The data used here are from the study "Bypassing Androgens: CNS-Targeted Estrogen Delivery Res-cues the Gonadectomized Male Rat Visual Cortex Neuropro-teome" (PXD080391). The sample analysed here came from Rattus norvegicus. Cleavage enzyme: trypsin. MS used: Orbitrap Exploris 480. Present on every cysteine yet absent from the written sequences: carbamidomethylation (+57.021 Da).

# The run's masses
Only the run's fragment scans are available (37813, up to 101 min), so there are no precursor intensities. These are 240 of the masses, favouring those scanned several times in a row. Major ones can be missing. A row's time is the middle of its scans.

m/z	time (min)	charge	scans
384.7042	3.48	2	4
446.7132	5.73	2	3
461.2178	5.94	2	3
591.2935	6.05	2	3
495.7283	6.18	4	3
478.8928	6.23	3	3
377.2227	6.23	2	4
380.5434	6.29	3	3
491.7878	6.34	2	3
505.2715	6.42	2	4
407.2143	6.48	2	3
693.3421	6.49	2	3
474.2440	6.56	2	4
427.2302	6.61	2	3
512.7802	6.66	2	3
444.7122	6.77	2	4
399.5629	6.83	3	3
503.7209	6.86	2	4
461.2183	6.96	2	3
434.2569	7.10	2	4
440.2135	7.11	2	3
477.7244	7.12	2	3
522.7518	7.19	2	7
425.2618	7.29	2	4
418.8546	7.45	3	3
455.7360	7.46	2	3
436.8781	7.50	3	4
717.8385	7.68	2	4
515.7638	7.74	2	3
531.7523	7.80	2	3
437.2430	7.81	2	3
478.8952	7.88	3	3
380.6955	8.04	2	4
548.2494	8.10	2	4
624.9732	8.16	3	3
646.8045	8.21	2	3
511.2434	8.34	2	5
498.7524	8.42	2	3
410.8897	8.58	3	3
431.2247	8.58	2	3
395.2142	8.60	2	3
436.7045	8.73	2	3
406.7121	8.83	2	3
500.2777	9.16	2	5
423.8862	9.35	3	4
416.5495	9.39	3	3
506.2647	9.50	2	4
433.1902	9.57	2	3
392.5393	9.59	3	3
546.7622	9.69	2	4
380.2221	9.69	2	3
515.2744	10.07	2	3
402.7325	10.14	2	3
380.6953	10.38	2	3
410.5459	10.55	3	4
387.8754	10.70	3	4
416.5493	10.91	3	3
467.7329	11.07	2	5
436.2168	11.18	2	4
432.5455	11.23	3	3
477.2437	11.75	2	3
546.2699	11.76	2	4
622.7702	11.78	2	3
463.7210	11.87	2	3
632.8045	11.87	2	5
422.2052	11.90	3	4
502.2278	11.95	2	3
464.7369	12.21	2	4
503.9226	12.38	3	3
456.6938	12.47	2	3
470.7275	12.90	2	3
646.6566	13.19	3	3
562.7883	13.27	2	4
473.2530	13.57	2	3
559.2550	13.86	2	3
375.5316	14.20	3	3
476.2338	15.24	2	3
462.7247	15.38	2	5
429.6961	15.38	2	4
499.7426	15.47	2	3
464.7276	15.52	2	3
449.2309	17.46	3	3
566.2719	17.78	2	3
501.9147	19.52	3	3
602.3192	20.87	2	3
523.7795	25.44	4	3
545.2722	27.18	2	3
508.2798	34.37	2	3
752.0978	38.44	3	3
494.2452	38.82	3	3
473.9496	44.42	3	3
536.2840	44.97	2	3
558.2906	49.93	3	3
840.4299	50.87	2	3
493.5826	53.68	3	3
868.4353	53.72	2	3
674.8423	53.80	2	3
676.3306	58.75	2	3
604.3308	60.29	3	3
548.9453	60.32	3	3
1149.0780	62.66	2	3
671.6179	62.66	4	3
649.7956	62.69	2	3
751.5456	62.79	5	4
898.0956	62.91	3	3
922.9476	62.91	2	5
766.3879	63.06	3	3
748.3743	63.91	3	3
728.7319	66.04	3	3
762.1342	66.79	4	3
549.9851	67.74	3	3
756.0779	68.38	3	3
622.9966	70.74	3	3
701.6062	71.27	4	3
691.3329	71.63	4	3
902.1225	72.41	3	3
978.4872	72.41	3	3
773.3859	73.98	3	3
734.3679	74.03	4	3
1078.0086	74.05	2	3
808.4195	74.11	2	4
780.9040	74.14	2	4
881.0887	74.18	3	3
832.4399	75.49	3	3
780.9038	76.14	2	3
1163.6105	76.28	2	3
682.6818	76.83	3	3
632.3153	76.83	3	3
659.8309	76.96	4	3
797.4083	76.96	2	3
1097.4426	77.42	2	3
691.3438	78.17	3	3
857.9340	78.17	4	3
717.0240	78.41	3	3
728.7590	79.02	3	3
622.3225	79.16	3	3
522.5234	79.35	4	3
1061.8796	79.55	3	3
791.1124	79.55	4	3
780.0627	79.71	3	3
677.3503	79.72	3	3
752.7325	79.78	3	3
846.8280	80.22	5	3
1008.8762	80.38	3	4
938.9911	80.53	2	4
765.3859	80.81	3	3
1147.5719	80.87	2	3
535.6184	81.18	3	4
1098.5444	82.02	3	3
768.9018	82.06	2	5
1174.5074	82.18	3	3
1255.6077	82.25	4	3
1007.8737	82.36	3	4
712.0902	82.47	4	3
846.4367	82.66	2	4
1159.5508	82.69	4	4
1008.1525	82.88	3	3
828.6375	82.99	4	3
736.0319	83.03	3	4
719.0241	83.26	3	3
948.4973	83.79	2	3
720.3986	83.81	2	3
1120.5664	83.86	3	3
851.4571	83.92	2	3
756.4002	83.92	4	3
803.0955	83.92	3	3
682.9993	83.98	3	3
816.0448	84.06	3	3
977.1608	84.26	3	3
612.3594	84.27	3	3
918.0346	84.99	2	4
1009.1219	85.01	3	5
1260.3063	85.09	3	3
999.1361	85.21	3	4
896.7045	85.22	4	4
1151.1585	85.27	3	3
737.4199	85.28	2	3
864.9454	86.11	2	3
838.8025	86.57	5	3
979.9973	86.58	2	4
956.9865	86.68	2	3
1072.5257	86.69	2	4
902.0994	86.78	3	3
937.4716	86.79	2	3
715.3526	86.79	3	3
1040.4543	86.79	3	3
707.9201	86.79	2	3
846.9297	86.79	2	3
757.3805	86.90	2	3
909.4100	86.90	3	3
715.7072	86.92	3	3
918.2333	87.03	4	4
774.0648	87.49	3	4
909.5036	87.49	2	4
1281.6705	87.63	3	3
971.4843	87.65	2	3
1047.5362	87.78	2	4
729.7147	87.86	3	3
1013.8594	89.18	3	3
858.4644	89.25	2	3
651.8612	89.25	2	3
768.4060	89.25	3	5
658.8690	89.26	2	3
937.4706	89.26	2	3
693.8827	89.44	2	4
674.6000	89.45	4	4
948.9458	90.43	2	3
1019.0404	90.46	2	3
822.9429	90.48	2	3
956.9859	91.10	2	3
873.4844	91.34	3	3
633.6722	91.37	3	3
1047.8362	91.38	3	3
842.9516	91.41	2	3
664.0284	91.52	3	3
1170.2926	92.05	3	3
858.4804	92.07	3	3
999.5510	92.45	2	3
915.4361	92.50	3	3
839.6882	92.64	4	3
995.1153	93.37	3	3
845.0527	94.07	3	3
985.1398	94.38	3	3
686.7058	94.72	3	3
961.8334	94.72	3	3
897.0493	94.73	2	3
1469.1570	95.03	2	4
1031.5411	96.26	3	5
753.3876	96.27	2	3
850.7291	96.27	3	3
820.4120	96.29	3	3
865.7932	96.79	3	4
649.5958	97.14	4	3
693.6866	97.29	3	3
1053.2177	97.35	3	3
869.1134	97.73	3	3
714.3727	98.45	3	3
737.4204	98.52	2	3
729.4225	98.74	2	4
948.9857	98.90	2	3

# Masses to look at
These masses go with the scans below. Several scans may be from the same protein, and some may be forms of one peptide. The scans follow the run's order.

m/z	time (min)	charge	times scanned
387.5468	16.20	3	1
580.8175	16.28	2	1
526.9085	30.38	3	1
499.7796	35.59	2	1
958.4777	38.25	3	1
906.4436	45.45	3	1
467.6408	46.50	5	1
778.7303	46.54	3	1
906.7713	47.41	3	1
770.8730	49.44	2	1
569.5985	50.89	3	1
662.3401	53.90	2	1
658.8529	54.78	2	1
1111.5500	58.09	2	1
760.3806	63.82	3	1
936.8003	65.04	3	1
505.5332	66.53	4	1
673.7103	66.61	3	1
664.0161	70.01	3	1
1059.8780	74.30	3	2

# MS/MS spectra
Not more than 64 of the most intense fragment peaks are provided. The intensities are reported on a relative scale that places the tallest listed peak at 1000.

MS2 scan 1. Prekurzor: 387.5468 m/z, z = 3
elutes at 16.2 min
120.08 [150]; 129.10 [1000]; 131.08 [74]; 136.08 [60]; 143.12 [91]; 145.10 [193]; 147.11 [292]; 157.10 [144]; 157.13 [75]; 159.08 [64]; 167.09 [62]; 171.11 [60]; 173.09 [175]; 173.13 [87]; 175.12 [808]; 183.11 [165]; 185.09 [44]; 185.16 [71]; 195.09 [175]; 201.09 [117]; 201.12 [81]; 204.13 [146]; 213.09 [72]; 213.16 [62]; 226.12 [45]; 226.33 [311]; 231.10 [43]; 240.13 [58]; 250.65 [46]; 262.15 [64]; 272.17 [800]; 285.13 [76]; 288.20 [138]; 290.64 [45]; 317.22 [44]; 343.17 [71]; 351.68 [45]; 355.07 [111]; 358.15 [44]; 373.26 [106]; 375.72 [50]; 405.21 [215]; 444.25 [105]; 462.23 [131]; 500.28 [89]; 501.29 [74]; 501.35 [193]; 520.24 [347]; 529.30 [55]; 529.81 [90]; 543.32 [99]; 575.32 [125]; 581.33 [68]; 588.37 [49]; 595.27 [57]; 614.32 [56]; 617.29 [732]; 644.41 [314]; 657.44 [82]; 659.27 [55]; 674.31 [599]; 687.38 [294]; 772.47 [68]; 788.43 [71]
Rank 1: TAVTTPKGETR
ID confidence: near certain
Could also be: -
Protein: Active breakpoint cluster region-related protein (Abr, A0A0G2JTR4)
Fragment ions:
ion	m/z
y1	175.12
y3	405.21
y4	462.23
y6	687.38
y7	788.43
b2	173.09
a2	145.10

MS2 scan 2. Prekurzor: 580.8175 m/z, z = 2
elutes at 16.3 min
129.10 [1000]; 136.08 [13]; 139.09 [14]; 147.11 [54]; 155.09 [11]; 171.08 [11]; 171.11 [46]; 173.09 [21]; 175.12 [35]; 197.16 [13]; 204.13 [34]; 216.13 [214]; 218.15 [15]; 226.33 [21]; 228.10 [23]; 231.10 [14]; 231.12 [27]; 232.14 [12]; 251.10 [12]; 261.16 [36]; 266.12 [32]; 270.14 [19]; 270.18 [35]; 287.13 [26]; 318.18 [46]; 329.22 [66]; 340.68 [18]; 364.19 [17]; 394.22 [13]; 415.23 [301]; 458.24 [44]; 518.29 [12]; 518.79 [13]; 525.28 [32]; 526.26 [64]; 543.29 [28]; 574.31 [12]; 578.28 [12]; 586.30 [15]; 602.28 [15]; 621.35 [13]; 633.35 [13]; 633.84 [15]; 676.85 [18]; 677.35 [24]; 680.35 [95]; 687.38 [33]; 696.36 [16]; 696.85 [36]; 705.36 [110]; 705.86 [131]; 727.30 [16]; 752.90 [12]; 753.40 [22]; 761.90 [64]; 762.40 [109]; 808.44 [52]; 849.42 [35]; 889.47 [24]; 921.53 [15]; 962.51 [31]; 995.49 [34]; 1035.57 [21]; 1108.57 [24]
The same neutral mass as scan 1, in a different charge state and at about the same time. The peaks in common include scan 1's b2, y1 and y6.
Rank 1: TAVTTPKGETR
ID confidence: likely
Could also be: AISRDIDTAAK (long shot)
The evidence is split between these peptides.
Protein: Active breakpoint cluster region-related protein (Abr, A0A0G2JTR4), if the peptide is right
Fragment ions (best match):
ion	m/z
y1	175.12
y6	687.38
y8	889.47
b2	173.09
Probable second peptide in the scan: SKIGSTENLKHQPGGGK (3+, m/z 579.98): y1 147.11, y2 204.13, b2 216.13, y3 261.16, y4 318.18, b3 329.22, y5 415.23, y6 543.29, y7 680.35, y8 808.44, y9 921.53, y10 1035.57

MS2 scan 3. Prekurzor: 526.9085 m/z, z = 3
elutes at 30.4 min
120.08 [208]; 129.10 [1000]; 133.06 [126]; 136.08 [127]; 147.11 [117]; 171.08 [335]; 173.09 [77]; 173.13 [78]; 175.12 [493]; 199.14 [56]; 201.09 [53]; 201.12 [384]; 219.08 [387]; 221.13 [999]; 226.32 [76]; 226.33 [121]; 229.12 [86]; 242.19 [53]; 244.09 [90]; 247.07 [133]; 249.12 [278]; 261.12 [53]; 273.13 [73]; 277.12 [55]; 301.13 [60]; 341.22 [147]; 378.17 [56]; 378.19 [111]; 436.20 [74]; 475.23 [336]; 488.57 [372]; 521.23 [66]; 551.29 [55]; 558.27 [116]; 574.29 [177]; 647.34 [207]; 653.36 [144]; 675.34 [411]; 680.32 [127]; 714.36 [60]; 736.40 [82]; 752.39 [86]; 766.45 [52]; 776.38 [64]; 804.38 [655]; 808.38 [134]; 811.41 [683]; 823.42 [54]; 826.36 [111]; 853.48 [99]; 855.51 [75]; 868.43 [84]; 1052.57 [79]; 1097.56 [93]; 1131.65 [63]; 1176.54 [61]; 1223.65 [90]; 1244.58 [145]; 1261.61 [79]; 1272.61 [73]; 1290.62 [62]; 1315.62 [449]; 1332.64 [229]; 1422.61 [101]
Rank 1: DMAEAREEAMNRR
ID confidence: very likely
Could also be: -
Protein: 26S proteasome non-ATPase regulatory subunit 9 (Psmd9, Q9WTV5)
Fragment ions:
ion	m/z
y1	175.12
y5	647.34
y6	776.38
y10	1261.61
y11	1332.64
y12³⁺	488.57
b2	247.07
y9-NH3²⁺	558.27
y10-NH3	1244.58
y11-NH3	1315.62
a2	219.08
precursor-NH3³⁺	521.23
Probable second peptide in the scan: TFETVGQDR (2+, m/z 526.75): b2 249.12, b3 378.17, y4 475.23, y5 574.29, y6 675.34, y7 804.38

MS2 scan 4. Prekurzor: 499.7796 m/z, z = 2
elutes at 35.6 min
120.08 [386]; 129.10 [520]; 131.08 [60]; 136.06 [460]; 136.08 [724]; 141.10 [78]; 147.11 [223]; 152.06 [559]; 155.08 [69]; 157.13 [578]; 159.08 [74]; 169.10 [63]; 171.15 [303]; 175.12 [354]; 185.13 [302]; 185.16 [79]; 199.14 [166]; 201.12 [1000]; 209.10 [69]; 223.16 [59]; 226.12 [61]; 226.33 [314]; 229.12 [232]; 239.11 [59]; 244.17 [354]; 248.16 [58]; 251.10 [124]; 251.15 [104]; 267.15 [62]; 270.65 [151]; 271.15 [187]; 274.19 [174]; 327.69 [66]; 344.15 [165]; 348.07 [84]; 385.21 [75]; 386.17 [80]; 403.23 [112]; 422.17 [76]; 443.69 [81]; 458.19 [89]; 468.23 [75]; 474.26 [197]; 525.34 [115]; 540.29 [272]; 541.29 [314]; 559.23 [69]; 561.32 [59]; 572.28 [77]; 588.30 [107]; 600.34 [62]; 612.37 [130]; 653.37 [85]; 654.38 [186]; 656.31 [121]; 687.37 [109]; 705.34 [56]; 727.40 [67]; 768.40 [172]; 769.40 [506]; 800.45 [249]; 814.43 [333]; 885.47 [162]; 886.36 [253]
Rank 1: LASDSPALPK
ID confidence: near certain
Could also be: -
Protein: 26S proteasome non-ATPase regulatory subunit 9 (Psmd9, Q9WTV5)
Fragment ions:
ion	m/z
y1	147.11
y2	244.17
y5	525.34
y6	612.37
y7	727.40
y8	814.43
y9	885.47
b2	185.13
y1-H2O	129.10
a2	157.13
Probable second peptide in the scan: DIDIHEVR (2+, m/z 498.76): y1 175.12, b2 229.12, y2 274.19, b3 344.15, y3 403.23, y4 540.29, y5 653.37, y6 768.40

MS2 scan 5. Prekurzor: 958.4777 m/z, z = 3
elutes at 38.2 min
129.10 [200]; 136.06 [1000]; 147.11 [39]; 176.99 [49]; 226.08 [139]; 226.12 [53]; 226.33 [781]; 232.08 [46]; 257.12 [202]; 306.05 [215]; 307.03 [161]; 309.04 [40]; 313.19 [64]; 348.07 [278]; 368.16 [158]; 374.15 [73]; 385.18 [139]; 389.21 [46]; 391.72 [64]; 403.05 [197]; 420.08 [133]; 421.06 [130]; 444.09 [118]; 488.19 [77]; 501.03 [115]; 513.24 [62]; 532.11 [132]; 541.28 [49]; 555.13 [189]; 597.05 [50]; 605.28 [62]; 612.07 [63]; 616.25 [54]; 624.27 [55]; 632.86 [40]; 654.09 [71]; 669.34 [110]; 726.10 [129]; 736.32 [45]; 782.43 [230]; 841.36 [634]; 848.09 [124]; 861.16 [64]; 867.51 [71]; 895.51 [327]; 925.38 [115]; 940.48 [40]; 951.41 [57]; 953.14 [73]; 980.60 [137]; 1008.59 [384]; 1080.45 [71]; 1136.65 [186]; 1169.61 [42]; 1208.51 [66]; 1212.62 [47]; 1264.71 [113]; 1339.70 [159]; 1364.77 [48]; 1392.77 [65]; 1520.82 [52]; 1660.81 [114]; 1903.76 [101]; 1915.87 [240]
Rank 1: RQQQQLLIQQQQQQQQPQQNHMS
ID confidence: near certain
Could also be: -
Protein: a variant or close relative of Protein lin-7 homolog A (Lin7a, Q9Z250)
Fragment ions:
ion	m/z
y3	374.15
y4	488.19
y5	616.25
y7	841.36
b4	541.28
b5	669.34
b6	782.43
b6²⁺	391.72
b7	895.51
b8	1008.59
b9	1136.65
b10	1264.71
b10²⁺	632.86
b11	1392.77
b12	1520.82
y8-H2O	951.41
y9-NH3	1080.45
y10-NH3	1208.51
a7	867.51
a8	980.60
a11	1364.77
internal QQQ	385.18
internal QQQQ	513.24
internal PQQNH	605.28
internal PQQNHM	736.32

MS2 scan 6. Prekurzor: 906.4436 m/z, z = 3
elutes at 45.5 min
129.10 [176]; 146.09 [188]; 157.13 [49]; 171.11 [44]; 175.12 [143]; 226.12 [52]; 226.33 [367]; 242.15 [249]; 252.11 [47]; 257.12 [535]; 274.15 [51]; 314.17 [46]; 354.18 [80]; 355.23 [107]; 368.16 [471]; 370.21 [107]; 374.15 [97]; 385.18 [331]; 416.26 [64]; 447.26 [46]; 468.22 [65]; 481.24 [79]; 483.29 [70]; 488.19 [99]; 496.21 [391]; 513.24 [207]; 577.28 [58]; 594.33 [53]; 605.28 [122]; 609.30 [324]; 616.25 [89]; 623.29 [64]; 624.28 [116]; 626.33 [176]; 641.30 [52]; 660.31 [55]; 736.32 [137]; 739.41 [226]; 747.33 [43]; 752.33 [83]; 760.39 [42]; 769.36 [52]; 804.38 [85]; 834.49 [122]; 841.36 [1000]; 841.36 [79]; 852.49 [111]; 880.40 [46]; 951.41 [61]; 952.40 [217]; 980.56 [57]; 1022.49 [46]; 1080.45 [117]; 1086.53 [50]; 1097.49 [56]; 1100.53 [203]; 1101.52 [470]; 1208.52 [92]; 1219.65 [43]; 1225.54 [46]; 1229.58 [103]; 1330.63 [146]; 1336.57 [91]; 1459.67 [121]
Against scan 5, this peptide measures about 156.10 Da lighter. The peaks in common include scan 5's y3, y4, y5 and y7. Shifted by that mass: scan 5's b4 to 385.18 (b3 here), b5 to 513.24 (b4 here), b6 to 626.33 (b5 here), b7 to 739.41 (b6 here), b8 to 852.49 (b7 here).
Rank 1: QQQQLLIQQQQQQQQPQQNHMS
ID confidence: near certain
Could also be: -
Protein: a variant or close relative of Protein lin-7 homolog A (Lin7a, Q9Z250)
Fragment ions:
ion	m/z
y3	374.15
y4	488.19
y5	616.25
y7	841.36
y9	1097.49
y10	1225.54
b2	257.12
b3	385.18
b4	513.24
b5	626.33
b6	739.41
b7	852.49
y8-H2O	951.41
y8-NH3	952.40
y9-NH3	1080.45
y10-NH3	1208.52
y11-NH3	1336.57
b3-NH3	368.16
b4-NH3	496.21
b5-NH3	609.30
b7-H2O	834.49
internal QP	226.12
internal QL	242.15
internal NH	252.11
internal QQP	354.18
internal QLL	355.23
internal QQL	370.21
internal PQQN	468.22
internal QQLL	483.29
internal PQQNH	605.28
internal PQQNHM	736.32

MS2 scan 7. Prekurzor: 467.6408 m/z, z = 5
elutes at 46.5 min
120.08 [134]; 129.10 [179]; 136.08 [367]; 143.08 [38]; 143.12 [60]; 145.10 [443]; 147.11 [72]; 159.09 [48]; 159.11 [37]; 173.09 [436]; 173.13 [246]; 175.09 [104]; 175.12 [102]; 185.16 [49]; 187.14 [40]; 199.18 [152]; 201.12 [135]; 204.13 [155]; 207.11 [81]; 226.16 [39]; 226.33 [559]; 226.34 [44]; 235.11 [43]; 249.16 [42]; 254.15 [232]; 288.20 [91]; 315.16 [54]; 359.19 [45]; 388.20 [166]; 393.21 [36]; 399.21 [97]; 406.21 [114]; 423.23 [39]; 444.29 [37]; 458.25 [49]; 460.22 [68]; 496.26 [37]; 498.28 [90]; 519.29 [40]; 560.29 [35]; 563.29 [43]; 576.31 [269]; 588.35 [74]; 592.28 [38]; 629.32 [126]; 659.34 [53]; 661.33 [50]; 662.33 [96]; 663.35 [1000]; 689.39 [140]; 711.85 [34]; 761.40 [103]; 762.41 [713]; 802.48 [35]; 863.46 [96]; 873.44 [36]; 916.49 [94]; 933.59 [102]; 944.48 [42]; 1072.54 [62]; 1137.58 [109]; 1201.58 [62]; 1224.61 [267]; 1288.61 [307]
Rank 1: LLYAVNTHCHADHITGSGVLR
ID confidence: very likely
Could also be: -
Protein: Persulfide dioxygenase ETHE1, mitochondrial (Ethe1, A6J903)
Fragment ions:
ion	m/z
y1	175.12
y2	288.20
y4	444.29
y6	588.35
y7	689.39
y8	802.48
y13²⁺	711.85
y16³⁺	592.28
b9	1072.54
a2	199.18
imm(Y)	136.08

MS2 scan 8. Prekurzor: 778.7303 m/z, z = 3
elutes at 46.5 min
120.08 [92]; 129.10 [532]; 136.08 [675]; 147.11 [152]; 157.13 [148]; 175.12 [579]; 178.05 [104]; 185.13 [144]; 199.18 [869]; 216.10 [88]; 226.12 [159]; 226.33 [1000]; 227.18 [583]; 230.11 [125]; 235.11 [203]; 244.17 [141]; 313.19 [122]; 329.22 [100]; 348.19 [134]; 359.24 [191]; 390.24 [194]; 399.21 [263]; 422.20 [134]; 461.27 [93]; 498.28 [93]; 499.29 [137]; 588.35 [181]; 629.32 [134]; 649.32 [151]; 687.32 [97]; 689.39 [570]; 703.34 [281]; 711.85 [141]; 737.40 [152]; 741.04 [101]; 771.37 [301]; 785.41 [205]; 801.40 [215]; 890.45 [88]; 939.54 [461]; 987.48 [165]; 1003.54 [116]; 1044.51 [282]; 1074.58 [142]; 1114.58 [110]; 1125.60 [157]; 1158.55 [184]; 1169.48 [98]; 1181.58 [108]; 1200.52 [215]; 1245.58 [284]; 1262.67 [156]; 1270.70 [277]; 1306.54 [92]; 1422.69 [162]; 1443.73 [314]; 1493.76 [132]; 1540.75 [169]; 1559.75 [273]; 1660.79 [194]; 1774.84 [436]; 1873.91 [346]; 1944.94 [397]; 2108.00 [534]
Same neutral mass as scan 7, at another charge and at about the same time. The peaks in common include scan 7's y1, y6, y7 and y13²⁺.
Rank 1: LLYAVNTHCHADHITGSGVLR
ID confidence: near certain
Could also be: -
Protein: Persulfide dioxygenase ETHE1, mitochondrial (Ethe1, A6J903)
Fragment ions:
ion	m/z
y1	175.12
y6	588.35
y7	689.39
y9	939.54
y11	1125.60
y12	1262.67
y13	1422.69
y13²⁺	711.85
y14	1559.75
y15	1660.79
y16	1774.84
y17	1873.91
y18	1944.94
y19	2108.00
y20³⁺	741.04
b2	227.18
b3	390.24
b4	461.27
y13-NH3²⁺	703.34
y14-H2O²⁺	771.37
a2	199.18
internal NT	216.10
internal YA	235.11
internal LYA	348.19
imm(Y)	136.08

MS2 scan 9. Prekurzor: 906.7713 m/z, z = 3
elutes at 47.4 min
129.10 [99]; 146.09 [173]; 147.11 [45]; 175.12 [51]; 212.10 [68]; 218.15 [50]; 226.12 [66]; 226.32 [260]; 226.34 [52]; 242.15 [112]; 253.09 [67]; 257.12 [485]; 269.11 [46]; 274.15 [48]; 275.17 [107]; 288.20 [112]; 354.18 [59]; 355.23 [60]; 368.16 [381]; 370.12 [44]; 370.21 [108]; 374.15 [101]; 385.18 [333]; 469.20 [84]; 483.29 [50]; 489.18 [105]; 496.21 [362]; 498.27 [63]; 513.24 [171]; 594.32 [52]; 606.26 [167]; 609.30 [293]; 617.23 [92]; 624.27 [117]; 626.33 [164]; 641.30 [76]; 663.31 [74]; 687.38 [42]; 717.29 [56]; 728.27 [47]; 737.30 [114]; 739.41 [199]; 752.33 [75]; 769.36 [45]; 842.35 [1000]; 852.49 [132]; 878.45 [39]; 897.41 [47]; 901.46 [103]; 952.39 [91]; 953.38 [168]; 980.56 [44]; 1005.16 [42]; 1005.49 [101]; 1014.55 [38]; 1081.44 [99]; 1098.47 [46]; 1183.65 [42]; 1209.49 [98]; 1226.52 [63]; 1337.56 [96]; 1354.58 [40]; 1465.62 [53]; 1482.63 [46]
Relative to scan 6, this peptide measures about 0.98 Da heavier. The peaks in common include that scan's b2, b3, b4, b5, b6, b7 and y3. Moved by the same mass: scan 6's y4 to 489.18, y5 to 617.23, y7 to 842.35, y9 to 1098.47, y10 to 1226.52.
Rank 1: QQQQLLIQQQQQQQQPQQN[Deamidated]HMS
ID confidence: near certain
Could also be: -
Protein: a variant or close relative of Protein lin-7 homolog A (Lin7a, Q9Z250)
Fragment ions:
ion	m/z
y3	374.15
y4	489.18
y5	617.23
y7	842.35
y9	1098.47
y10	1226.52
y11	1354.58
y12	1482.63
b2	257.12
b3	385.18
b4	513.24
b5	626.33
b6	739.41
b7	852.49
b8	980.56
y6-NH3	728.27
y8-H2O	952.39
y8-NH3	953.38
y9-NH3	1081.44
y10-NH3	1209.49
y11-NH3	1337.56
y12-NH3	1465.62
b3-NH3	368.16
b4-NH3	496.21
b5-NH3	609.30
internal QP	226.12
internal QL	242.15
internal N[Deamidated]H	253.09
internal HM	269.11
internal QQP	354.18
internal QLL	355.23
internal QQL	370.21
internal PQQN[Deamidated]	469.20
internal QQLL	483.29
internal QQQL	498.27
internal PQQN[Deamidated]H	606.26
internal PQQN[Deamidated]HM	737.30

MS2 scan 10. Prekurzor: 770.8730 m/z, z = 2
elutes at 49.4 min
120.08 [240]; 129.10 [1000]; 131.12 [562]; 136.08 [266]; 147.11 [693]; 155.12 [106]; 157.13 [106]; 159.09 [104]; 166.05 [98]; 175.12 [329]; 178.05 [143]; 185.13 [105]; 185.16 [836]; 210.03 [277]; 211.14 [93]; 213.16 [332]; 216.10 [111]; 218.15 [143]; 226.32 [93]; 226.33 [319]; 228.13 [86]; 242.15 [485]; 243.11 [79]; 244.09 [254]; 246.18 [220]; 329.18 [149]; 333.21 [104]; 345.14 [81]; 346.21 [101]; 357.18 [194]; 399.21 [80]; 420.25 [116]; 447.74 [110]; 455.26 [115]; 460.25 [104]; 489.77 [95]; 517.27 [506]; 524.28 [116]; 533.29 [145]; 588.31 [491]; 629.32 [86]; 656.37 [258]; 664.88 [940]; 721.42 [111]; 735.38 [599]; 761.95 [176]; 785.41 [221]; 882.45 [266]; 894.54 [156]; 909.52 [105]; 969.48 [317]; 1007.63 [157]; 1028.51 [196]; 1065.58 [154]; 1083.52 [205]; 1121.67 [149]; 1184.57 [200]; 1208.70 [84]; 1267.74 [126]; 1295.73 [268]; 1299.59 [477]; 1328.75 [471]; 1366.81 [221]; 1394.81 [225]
Rank 1: LQDTNSFFAGNQAK
ID confidence: near certain
Could also be: -
Protein: Calcium/calmodulin-dependent protein kinase II inhibitor 2 (Camk2n2, Q9Z2N6)
Fragment ions:
ion	m/z
y1	147.11
y2	218.15
y3	346.21
y4	460.25
y5	517.27
y6	588.31
y7	735.38
y8	882.45
y9	969.48
y10	1083.52
y11	1184.57
y12	1299.59
b2	242.15
b3	357.18
y1-H2O	129.10
a3	329.18
internal AGN	243.11
internal QDT	345.14
imm(F)	120.08
Probable second peptide in the scan: VIPLRESVLNSSVK (2+, m/z 770.96): b2 213.16, y2 246.18, y3 333.21, y4 420.25, b8 894.54, b9 1007.63, b10 1121.67, b11 1208.70, b12 1295.73, y12 1328.75, b13 1394.81

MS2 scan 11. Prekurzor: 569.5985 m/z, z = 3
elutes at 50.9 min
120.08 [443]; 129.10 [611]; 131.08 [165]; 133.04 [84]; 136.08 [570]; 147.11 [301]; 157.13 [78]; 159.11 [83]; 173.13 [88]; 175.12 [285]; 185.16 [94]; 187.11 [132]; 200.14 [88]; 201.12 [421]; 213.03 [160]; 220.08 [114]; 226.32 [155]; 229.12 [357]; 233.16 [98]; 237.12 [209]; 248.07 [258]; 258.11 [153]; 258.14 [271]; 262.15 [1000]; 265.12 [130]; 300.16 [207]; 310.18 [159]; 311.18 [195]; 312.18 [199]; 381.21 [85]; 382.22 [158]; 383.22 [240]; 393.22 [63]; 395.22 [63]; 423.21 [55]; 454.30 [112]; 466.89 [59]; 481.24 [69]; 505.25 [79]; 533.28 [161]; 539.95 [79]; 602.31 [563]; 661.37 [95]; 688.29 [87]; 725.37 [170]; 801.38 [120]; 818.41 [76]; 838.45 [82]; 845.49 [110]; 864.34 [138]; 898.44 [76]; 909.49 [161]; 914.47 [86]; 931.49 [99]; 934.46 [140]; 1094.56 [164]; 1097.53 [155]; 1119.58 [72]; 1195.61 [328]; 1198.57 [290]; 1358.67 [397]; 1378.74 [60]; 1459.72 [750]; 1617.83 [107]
Rank 1: SCTYTYLLGDRDSR
ID confidence: near certain
Could also be: -
Protein: Persulfide dioxygenase ETHE1, mitochondrial (Ethe1, A6J903)
Fragment ions:
ion	m/z
y1	175.12
y2	262.15
y4	533.28
y7	818.41
y8	931.49
y9	1094.56
y10	1195.61
y11	1358.67
y12	1459.72
b2	248.07
y6-NH3	688.29
y7-NH3	801.38
y8-NH3	914.47
a2	220.08
imm(C(cam))	133.04
imm(Y)	136.08

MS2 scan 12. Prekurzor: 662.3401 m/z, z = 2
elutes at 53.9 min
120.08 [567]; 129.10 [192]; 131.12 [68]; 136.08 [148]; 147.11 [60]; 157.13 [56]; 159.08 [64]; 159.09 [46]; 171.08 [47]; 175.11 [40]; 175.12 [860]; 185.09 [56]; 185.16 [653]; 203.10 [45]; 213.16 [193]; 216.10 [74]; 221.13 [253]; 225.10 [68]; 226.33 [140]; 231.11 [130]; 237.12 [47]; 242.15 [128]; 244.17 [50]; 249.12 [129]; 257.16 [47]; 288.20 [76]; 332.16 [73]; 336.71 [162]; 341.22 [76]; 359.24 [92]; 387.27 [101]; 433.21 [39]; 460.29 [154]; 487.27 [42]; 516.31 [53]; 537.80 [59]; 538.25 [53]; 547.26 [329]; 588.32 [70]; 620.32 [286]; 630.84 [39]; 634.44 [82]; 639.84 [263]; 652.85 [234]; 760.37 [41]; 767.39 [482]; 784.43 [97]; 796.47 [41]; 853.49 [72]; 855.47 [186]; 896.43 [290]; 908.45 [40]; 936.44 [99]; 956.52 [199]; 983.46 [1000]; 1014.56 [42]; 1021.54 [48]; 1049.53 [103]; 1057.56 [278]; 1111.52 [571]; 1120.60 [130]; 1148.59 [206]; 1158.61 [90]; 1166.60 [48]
Rank 1: VLQSEFCTAIR
ID confidence: near certain
Could also be: -
Protein: Protein lin-7 homolog A (Lin7a, Q9Z250)
Fragment ions:
ion	m/z
y1	175.12
y2	288.20
y3	359.24
y4	460.29
y5	620.32
y6	767.39
y7	896.43
y8	983.46
y9	1111.52
b2	213.16
b3	341.22
y9-H2O²⁺	547.26
a2	185.16
internal QS	216.10
internal LQ	242.15
imm(F)	120.08

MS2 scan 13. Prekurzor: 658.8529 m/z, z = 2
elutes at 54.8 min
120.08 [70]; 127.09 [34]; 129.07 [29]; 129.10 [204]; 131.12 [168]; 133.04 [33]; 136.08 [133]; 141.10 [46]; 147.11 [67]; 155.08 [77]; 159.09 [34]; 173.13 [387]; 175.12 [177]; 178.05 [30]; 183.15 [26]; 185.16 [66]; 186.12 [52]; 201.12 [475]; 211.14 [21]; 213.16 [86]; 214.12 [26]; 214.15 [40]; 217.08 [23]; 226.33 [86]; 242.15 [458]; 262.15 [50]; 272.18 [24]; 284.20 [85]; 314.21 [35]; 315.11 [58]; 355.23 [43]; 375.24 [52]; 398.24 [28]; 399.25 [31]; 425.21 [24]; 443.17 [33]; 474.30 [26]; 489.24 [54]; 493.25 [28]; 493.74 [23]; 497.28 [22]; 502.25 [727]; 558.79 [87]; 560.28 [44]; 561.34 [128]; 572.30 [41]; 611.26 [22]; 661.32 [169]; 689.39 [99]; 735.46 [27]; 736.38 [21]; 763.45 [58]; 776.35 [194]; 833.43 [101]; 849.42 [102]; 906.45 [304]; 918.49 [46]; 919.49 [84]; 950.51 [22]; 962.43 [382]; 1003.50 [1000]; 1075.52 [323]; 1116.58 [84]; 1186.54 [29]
Rank 1: SLLPGCQSVISR
ID confidence: near certain
Could also be: -
Protein: Persulfide dioxygenase ETHE1, mitochondrial (Ethe1, A6J903)
Fragment ions:
ion	m/z
y1	175.12
y2	262.15
y3	375.24
y4	474.30
y5	561.34
y6	689.39
y7	849.42
y7²⁺	425.21
y8	906.45
y9	1003.50
y9²⁺	502.25
y10	1116.58
y10²⁺	558.79
b2	201.12
b3	314.21
y9-H2O²⁺	493.25
y9-NH3²⁺	493.74
a2	173.13
internal PG-CO	127.09
internal PG	155.08
internal LP-CO	183.15
internal VI-CO	185.16
internal LP	211.14
internal VI	213.16
internal PGC	315.11
internal PGCQ	443.17
imm(C(cam))	133.04
Probable second peptide in the scan: LQIWDTAGQER (2+, m/z 658.83): b2 242.15, b3 355.23, y4 489.24, y5 560.28, y6 661.32, y7 776.35, y8 962.43, y9 1075.52

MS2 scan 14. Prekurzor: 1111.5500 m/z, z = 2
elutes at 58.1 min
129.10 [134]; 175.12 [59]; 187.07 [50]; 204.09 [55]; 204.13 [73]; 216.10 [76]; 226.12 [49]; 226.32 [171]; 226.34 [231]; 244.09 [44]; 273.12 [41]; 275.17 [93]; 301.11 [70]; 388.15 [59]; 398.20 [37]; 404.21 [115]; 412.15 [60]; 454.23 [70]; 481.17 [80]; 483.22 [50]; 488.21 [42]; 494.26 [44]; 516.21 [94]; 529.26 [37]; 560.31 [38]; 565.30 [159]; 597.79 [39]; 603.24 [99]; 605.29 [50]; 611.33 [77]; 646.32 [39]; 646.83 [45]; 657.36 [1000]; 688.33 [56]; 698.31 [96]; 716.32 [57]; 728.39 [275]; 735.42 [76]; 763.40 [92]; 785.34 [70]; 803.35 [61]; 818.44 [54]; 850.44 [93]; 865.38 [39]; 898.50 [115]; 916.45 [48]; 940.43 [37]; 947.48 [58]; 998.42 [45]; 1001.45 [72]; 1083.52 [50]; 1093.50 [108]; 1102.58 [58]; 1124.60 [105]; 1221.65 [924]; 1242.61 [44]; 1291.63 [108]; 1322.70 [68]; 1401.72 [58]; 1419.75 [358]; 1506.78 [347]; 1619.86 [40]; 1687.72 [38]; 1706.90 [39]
Rank 1: SQGGGESISPTPPEGLAPGVEAGK
ID confidence: near certain
Could also be: -
Protein: Active breakpoint cluster region-related protein (Abr, A0A0G2JTR4)
Fragment ions:
ion	m/z
y2	204.13
y3	275.17
y4	404.21
y6	560.31
y7	657.36
y8	728.39
y10	898.50
y12	1124.60
y13	1221.65
y13²⁺	611.33
y14	1322.70
y15	1419.75
y16	1506.78
y17	1619.86
y18	1706.90
b2	216.10
b3	273.12
b6	516.21
b7	603.24
b8	716.32
b9	803.35
b11	1001.45
y1-H2O	129.10
b8-H2O	698.31
b9-H2O	785.34
a6	488.21
a8	688.33
internal GE	187.07
internal APG	226.12
internal GGE	244.09
internal GGGE	301.11
internal PGVEA	454.23
internal PPEGL	494.26
internal PPEGLA	565.30

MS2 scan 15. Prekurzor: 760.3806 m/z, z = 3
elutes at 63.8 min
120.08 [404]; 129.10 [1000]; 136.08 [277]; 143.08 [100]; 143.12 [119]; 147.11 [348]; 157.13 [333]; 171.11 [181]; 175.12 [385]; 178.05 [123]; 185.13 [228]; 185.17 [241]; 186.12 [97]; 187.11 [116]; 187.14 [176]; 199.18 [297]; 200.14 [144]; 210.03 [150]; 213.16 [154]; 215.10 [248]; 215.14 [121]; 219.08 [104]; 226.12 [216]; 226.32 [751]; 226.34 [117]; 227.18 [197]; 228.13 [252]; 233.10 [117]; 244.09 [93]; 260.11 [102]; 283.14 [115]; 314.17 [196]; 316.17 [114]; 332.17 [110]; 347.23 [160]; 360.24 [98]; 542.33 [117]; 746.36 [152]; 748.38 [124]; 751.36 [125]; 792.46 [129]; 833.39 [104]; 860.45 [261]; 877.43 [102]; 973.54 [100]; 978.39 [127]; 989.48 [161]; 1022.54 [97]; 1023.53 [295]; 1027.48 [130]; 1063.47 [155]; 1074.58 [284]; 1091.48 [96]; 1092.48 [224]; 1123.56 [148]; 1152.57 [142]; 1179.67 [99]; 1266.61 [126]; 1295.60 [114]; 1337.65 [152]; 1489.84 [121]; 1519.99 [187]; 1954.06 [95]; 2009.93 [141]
Rank 1: unassigned

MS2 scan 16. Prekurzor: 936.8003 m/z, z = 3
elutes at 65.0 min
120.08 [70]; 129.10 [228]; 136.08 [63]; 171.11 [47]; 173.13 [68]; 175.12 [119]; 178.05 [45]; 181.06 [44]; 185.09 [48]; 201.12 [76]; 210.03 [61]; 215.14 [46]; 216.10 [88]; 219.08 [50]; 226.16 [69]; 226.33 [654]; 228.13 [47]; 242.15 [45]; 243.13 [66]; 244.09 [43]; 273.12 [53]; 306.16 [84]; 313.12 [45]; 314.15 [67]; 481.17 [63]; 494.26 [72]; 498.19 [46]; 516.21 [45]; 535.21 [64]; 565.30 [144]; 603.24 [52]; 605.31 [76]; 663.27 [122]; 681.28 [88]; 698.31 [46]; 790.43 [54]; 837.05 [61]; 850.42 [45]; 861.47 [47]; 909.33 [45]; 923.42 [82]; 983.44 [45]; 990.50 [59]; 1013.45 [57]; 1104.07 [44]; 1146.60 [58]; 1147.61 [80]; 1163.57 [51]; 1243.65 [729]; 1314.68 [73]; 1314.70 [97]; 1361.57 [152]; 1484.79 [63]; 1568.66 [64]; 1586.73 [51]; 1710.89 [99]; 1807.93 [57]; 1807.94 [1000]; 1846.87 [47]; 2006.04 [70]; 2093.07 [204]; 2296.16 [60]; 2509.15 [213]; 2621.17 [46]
Against scan 14, the neutral mass is about 586.29 Da heavier. The peaks in common include that scan's b2, b3, b6 and b7. Shifted by that mass: scan 14's y2 to 790.43 (y7 here), y3 to 861.47 (y8 here), y4 to 990.50 (y9 here), y6 to 1146.60 (y11 here), y7 to 1243.65 (y12 here).
Rank 1: SQGGGESISPTPPEGLAPGVEAGKGLEMR
ID confidence: near certain
Could also be: -
Protein: Active breakpoint cluster region-related protein (Abr, A0A0G2JTR4)
Fragment ions:
ion	m/z
y1	175.12
y2	306.16
y5	605.31
y7	790.43
y8	861.47
y9	990.50
y11	1146.60
y12	1243.65
y13	1314.68
y15	1484.79
y17	1710.89
y18	1807.94
y20	2006.04
y21	2093.07
b2	216.10
b3	273.12
b6	516.21
b7	603.24
b4-NH3	313.12
b6-H2O	498.19
b8-H2O	698.31
b11-H2O	983.44
internal GL	171.11
internal SI-CO	173.13
internal SP	185.09
internal SI	201.12
internal LE-CO	215.14
internal GLA	242.15
internal LE	243.13
internal GGE	244.09
internal PPEGL	494.26
internal PPEGLA	565.30
y11+i	1147.61

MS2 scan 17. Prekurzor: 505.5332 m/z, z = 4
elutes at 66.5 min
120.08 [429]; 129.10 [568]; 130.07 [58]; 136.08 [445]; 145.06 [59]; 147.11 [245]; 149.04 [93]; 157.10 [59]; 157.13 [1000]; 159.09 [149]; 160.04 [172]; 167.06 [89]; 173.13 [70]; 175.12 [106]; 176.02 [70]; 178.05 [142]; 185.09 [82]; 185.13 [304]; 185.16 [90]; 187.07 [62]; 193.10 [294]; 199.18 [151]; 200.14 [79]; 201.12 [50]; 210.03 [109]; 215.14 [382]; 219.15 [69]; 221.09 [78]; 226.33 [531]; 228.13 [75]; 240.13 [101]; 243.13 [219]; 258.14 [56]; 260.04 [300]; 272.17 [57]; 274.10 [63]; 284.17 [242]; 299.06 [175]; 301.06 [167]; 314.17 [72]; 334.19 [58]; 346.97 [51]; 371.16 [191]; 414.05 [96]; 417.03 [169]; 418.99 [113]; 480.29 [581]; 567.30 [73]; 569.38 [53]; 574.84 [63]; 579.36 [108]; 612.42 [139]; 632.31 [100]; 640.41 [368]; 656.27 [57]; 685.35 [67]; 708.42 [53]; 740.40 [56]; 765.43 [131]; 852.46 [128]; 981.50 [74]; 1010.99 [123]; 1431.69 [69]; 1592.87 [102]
Rank 1: AIELLEKLQESGEVPVHK
ID confidence: near certain
Could also be: -
Protein: Protein lin-7 homolog A (Lin7a, Q9Z250)
Fragment ions:
ion	m/z
y1	147.11
y2	284.17
y4	480.29
y5	579.36
y7	765.43
y8	852.46
y9	981.50
y13²⁺	740.40
y14	1592.87
b2	185.13
b3	314.17
y1-H2O	129.10
a2	157.13
internal ESG	274.10
internal PVH	334.19

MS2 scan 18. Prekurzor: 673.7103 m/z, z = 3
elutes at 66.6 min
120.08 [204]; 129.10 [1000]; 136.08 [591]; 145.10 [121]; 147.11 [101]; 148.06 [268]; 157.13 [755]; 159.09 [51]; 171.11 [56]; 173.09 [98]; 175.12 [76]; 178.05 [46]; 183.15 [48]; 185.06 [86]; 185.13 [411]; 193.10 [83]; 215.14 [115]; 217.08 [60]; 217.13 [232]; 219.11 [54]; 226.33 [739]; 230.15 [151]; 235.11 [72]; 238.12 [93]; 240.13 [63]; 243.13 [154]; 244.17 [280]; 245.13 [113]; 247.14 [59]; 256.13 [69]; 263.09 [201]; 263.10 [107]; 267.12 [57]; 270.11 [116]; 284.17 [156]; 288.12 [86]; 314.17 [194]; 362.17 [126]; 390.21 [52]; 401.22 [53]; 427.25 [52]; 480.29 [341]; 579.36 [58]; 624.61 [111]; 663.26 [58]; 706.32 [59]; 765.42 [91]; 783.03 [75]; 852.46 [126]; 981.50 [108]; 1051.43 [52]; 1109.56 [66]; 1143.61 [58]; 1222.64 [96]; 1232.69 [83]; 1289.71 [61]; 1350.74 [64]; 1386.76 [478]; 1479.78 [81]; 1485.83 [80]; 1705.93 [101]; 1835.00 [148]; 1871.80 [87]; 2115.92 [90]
Same neutral mass as scan 17, in a different charge state and at about the same time. The peaks in common include that scan's b3, y1, y2, y4, y5, y7, y8 and y9.
Rank 1: AIELLEKLQESGEVPVHK
ID confidence: near certain
Could also be: -
Protein: Protein lin-7 homolog A (Lin7a, Q9Z250)
Fragment ions:
ion	m/z
y1	147.11
y2	284.17
y4	480.29
y5	579.36
y7	765.42
y8	852.46
y9	981.50
y10	1109.56
y11	1222.64
y12	1350.74
y13	1479.78
y16	1835.00
b2	185.13
b3	314.17
b4	427.25
y1-H2O	129.10
a2	157.13

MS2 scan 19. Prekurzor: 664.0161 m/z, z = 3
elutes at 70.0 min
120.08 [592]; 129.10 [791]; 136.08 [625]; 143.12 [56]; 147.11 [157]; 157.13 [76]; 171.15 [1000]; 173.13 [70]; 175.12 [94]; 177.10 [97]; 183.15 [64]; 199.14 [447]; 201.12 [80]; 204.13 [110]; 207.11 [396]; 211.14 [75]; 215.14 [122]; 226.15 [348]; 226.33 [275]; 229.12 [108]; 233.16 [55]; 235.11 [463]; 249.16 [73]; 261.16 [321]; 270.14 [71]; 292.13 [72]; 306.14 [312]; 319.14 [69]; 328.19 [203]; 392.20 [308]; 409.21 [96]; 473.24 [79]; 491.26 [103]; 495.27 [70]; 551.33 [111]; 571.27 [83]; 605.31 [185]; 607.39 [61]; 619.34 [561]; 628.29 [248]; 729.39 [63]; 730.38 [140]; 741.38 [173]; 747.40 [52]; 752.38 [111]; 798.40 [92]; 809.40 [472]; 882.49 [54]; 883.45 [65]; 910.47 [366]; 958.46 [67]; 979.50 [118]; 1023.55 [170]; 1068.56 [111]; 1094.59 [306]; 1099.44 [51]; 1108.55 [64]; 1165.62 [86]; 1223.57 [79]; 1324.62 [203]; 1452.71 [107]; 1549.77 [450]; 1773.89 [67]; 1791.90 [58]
Rank 1: VVELPKTDEGLGFNVMGGK
ID confidence: near certain
Could also be: -
Protein: Protein lin-7 homolog A (Lin7a, Q9Z250)
Fragment ions:
ion	m/z
y1	147.11
y2	204.13
y3	261.16
y4	392.20
y5	491.26
y6	605.31
y7	752.38
y8	809.40
y10	979.50
y11	1108.55
y12	1223.57
y13	1324.62
y14	1452.71
y15	1549.77
y17	1791.90
b2	199.14
b3	328.19
b8	882.49
b10	1068.56
y1-H2O	129.10
y17-H2O	1773.89
a2	171.15
internal LP-CO	183.15
internal VE-CO	201.12
internal LP	211.14
internal PK	226.15
internal VE	229.12
internal GFN	319.14
internal PKTDE	571.27
internal PKTDEG	628.29
imm(F)	120.08
Probable second peptide in the scan: YAALYQPLFDK (2+, m/z 664.85): b2 235.11, b3 306.14, y3 409.21, y5 619.34, y6 747.40, y7 910.47, y8 1023.55, y9 1094.59, y10 1165.62

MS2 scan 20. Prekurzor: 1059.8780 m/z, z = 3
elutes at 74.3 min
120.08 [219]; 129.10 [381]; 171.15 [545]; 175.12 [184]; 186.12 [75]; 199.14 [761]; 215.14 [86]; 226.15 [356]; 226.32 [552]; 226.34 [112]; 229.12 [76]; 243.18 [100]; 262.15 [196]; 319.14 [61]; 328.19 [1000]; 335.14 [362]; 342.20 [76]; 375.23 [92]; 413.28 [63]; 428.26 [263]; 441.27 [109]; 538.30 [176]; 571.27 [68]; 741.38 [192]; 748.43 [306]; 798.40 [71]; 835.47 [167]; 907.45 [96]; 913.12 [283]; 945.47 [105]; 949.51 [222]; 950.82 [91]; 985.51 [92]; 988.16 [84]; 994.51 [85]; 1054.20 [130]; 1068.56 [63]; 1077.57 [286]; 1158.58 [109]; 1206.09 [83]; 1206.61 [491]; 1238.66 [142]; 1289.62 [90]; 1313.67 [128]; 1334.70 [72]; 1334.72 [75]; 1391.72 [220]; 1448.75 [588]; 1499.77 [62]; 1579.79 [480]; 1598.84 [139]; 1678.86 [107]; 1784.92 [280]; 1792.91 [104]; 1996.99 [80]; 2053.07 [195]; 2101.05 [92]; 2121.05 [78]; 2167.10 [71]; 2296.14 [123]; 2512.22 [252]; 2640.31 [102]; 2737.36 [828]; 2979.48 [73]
Relative to scan 19, this peptide measures about 1187.59 Da heavier. Recurring here: that scan's b2, b3 and b10. Moved by the same mass: that scan's y1 to 1334.70 (y11 here), y2 to 1391.72 (y12 here), y3 to 1448.75 (y13 here), y4 to 1579.79 (y14 here), y5 to 1678.86 (y15 here).
Rank 1: VVELPKTDEGLGFNVMGGKEQNSPIYISR
ID confidence: near certain
Could also be: -
Protein: Protein lin-7 homolog A (Lin7a, Q9Z250)
Fragment ions:
ion	m/z
y1	175.12
y2	262.15
y3	375.23
y4	538.30
y6	748.43
y7	835.47
y8	949.51
y9	1077.57
y10	1206.61
y11	1334.70
y12	1391.72
y13	1448.75
y14	1579.79
y15	1678.86
y16	1792.91
y18	1996.99
y20	2167.10
y21	2296.14
y22²⁺	1206.09
y23	2512.22
y25	2737.36
y26³⁺	950.82
y27	2979.48
b2	199.14
b3	328.19
b4	441.27
b10	1068.56
b12	1238.66
b14	1499.77
b15	1598.84
b20	2101.05
b25	2640.31
b9-NH3	994.51
b14-H2O²⁺	741.38
a2	171.15
a4	413.28
precursor-NH3³⁺	1054.20
internal GK	186.12
internal PK	226.15
internal VE	229.12
internal GFN	319.14
internal VEL	342.20
internal PKTDE	571.27
imm(F)	120.08

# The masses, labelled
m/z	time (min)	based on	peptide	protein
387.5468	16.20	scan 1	TAVTTPKGETR	Abr
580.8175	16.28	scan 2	TAVTTPKGETR (uncertain)	Abr, if the peptide is right
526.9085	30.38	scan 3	DMAEAREEAMNRR	Psmd9
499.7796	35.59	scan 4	LASDSPALPK	Psmd9
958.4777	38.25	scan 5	RQQQQLLIQQQQQQQQPQQNHMS	a variant or close relative of Lin7a
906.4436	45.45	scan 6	QQQQLLIQQQQQQQQPQQNHMS	a variant or close relative of Lin7a
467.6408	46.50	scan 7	LLYAVNTHCHADHITGSGVLR	Ethe1
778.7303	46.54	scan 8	LLYAVNTHCHADHITGSGVLR	Ethe1
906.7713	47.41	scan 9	QQQQLLIQQQQQQQQPQQN[Deamidated]HMS	a variant or close relative of Lin7a
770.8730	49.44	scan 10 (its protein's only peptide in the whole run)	LQDTNSFFAGNQAK	Camk2n2 (rests on one peptide)
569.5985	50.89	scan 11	SCTYTYLLGDRDSR	Ethe1
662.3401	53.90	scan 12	VLQSEFCTAIR	Lin7a
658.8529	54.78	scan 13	SLLPGCQSVISR	Ethe1
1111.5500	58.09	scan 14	SQGGGESISPTPPEGLAPGVEAGK	Abr
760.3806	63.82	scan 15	unknown	-
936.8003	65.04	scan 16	SQGGGESISPTPPEGLAPGVEAGKGLEMR	Abr
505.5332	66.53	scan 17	AIELLEKLQESGEVPVHK	Lin7a
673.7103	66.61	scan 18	AIELLEKLQESGEVPVHK	Lin7a
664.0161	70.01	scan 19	VVELPKTDEGLGFNVMGGK	Lin7a
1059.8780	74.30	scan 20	VVELPKTDEGLGFNVMGGKEQNSPIYISR	Lin7a

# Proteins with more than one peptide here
- Scans 1, 14 and 16: 3 peptides of Active breakpoint cluster region-related protein (Abr, A0A0G2JTR4). These scans cover residues 64-92 and 290-300 of its 859 residues. Scan 2 may belong here too.
- Scans 3 and 4: 2 peptides of 26S proteasome non-ATPase regulatory subunit 9 (Psmd9, Q9WTV5). These scans cover residues 111-133 of its 222 residues.
- Scans 5, 6, 9, 12, 17, 18, 19 and 20: 6 peptides of Protein lin-7 homolog A (Lin7a, Q9Z250) or of its close relatives.
- Scans 7, 8, 11 and 13: 3 peptides of Persulfide dioxygenase ETHE1, mitochondrial (Ethe1, A6J903). These scans cover residues 33-46 and 72-104 of its 254 residues.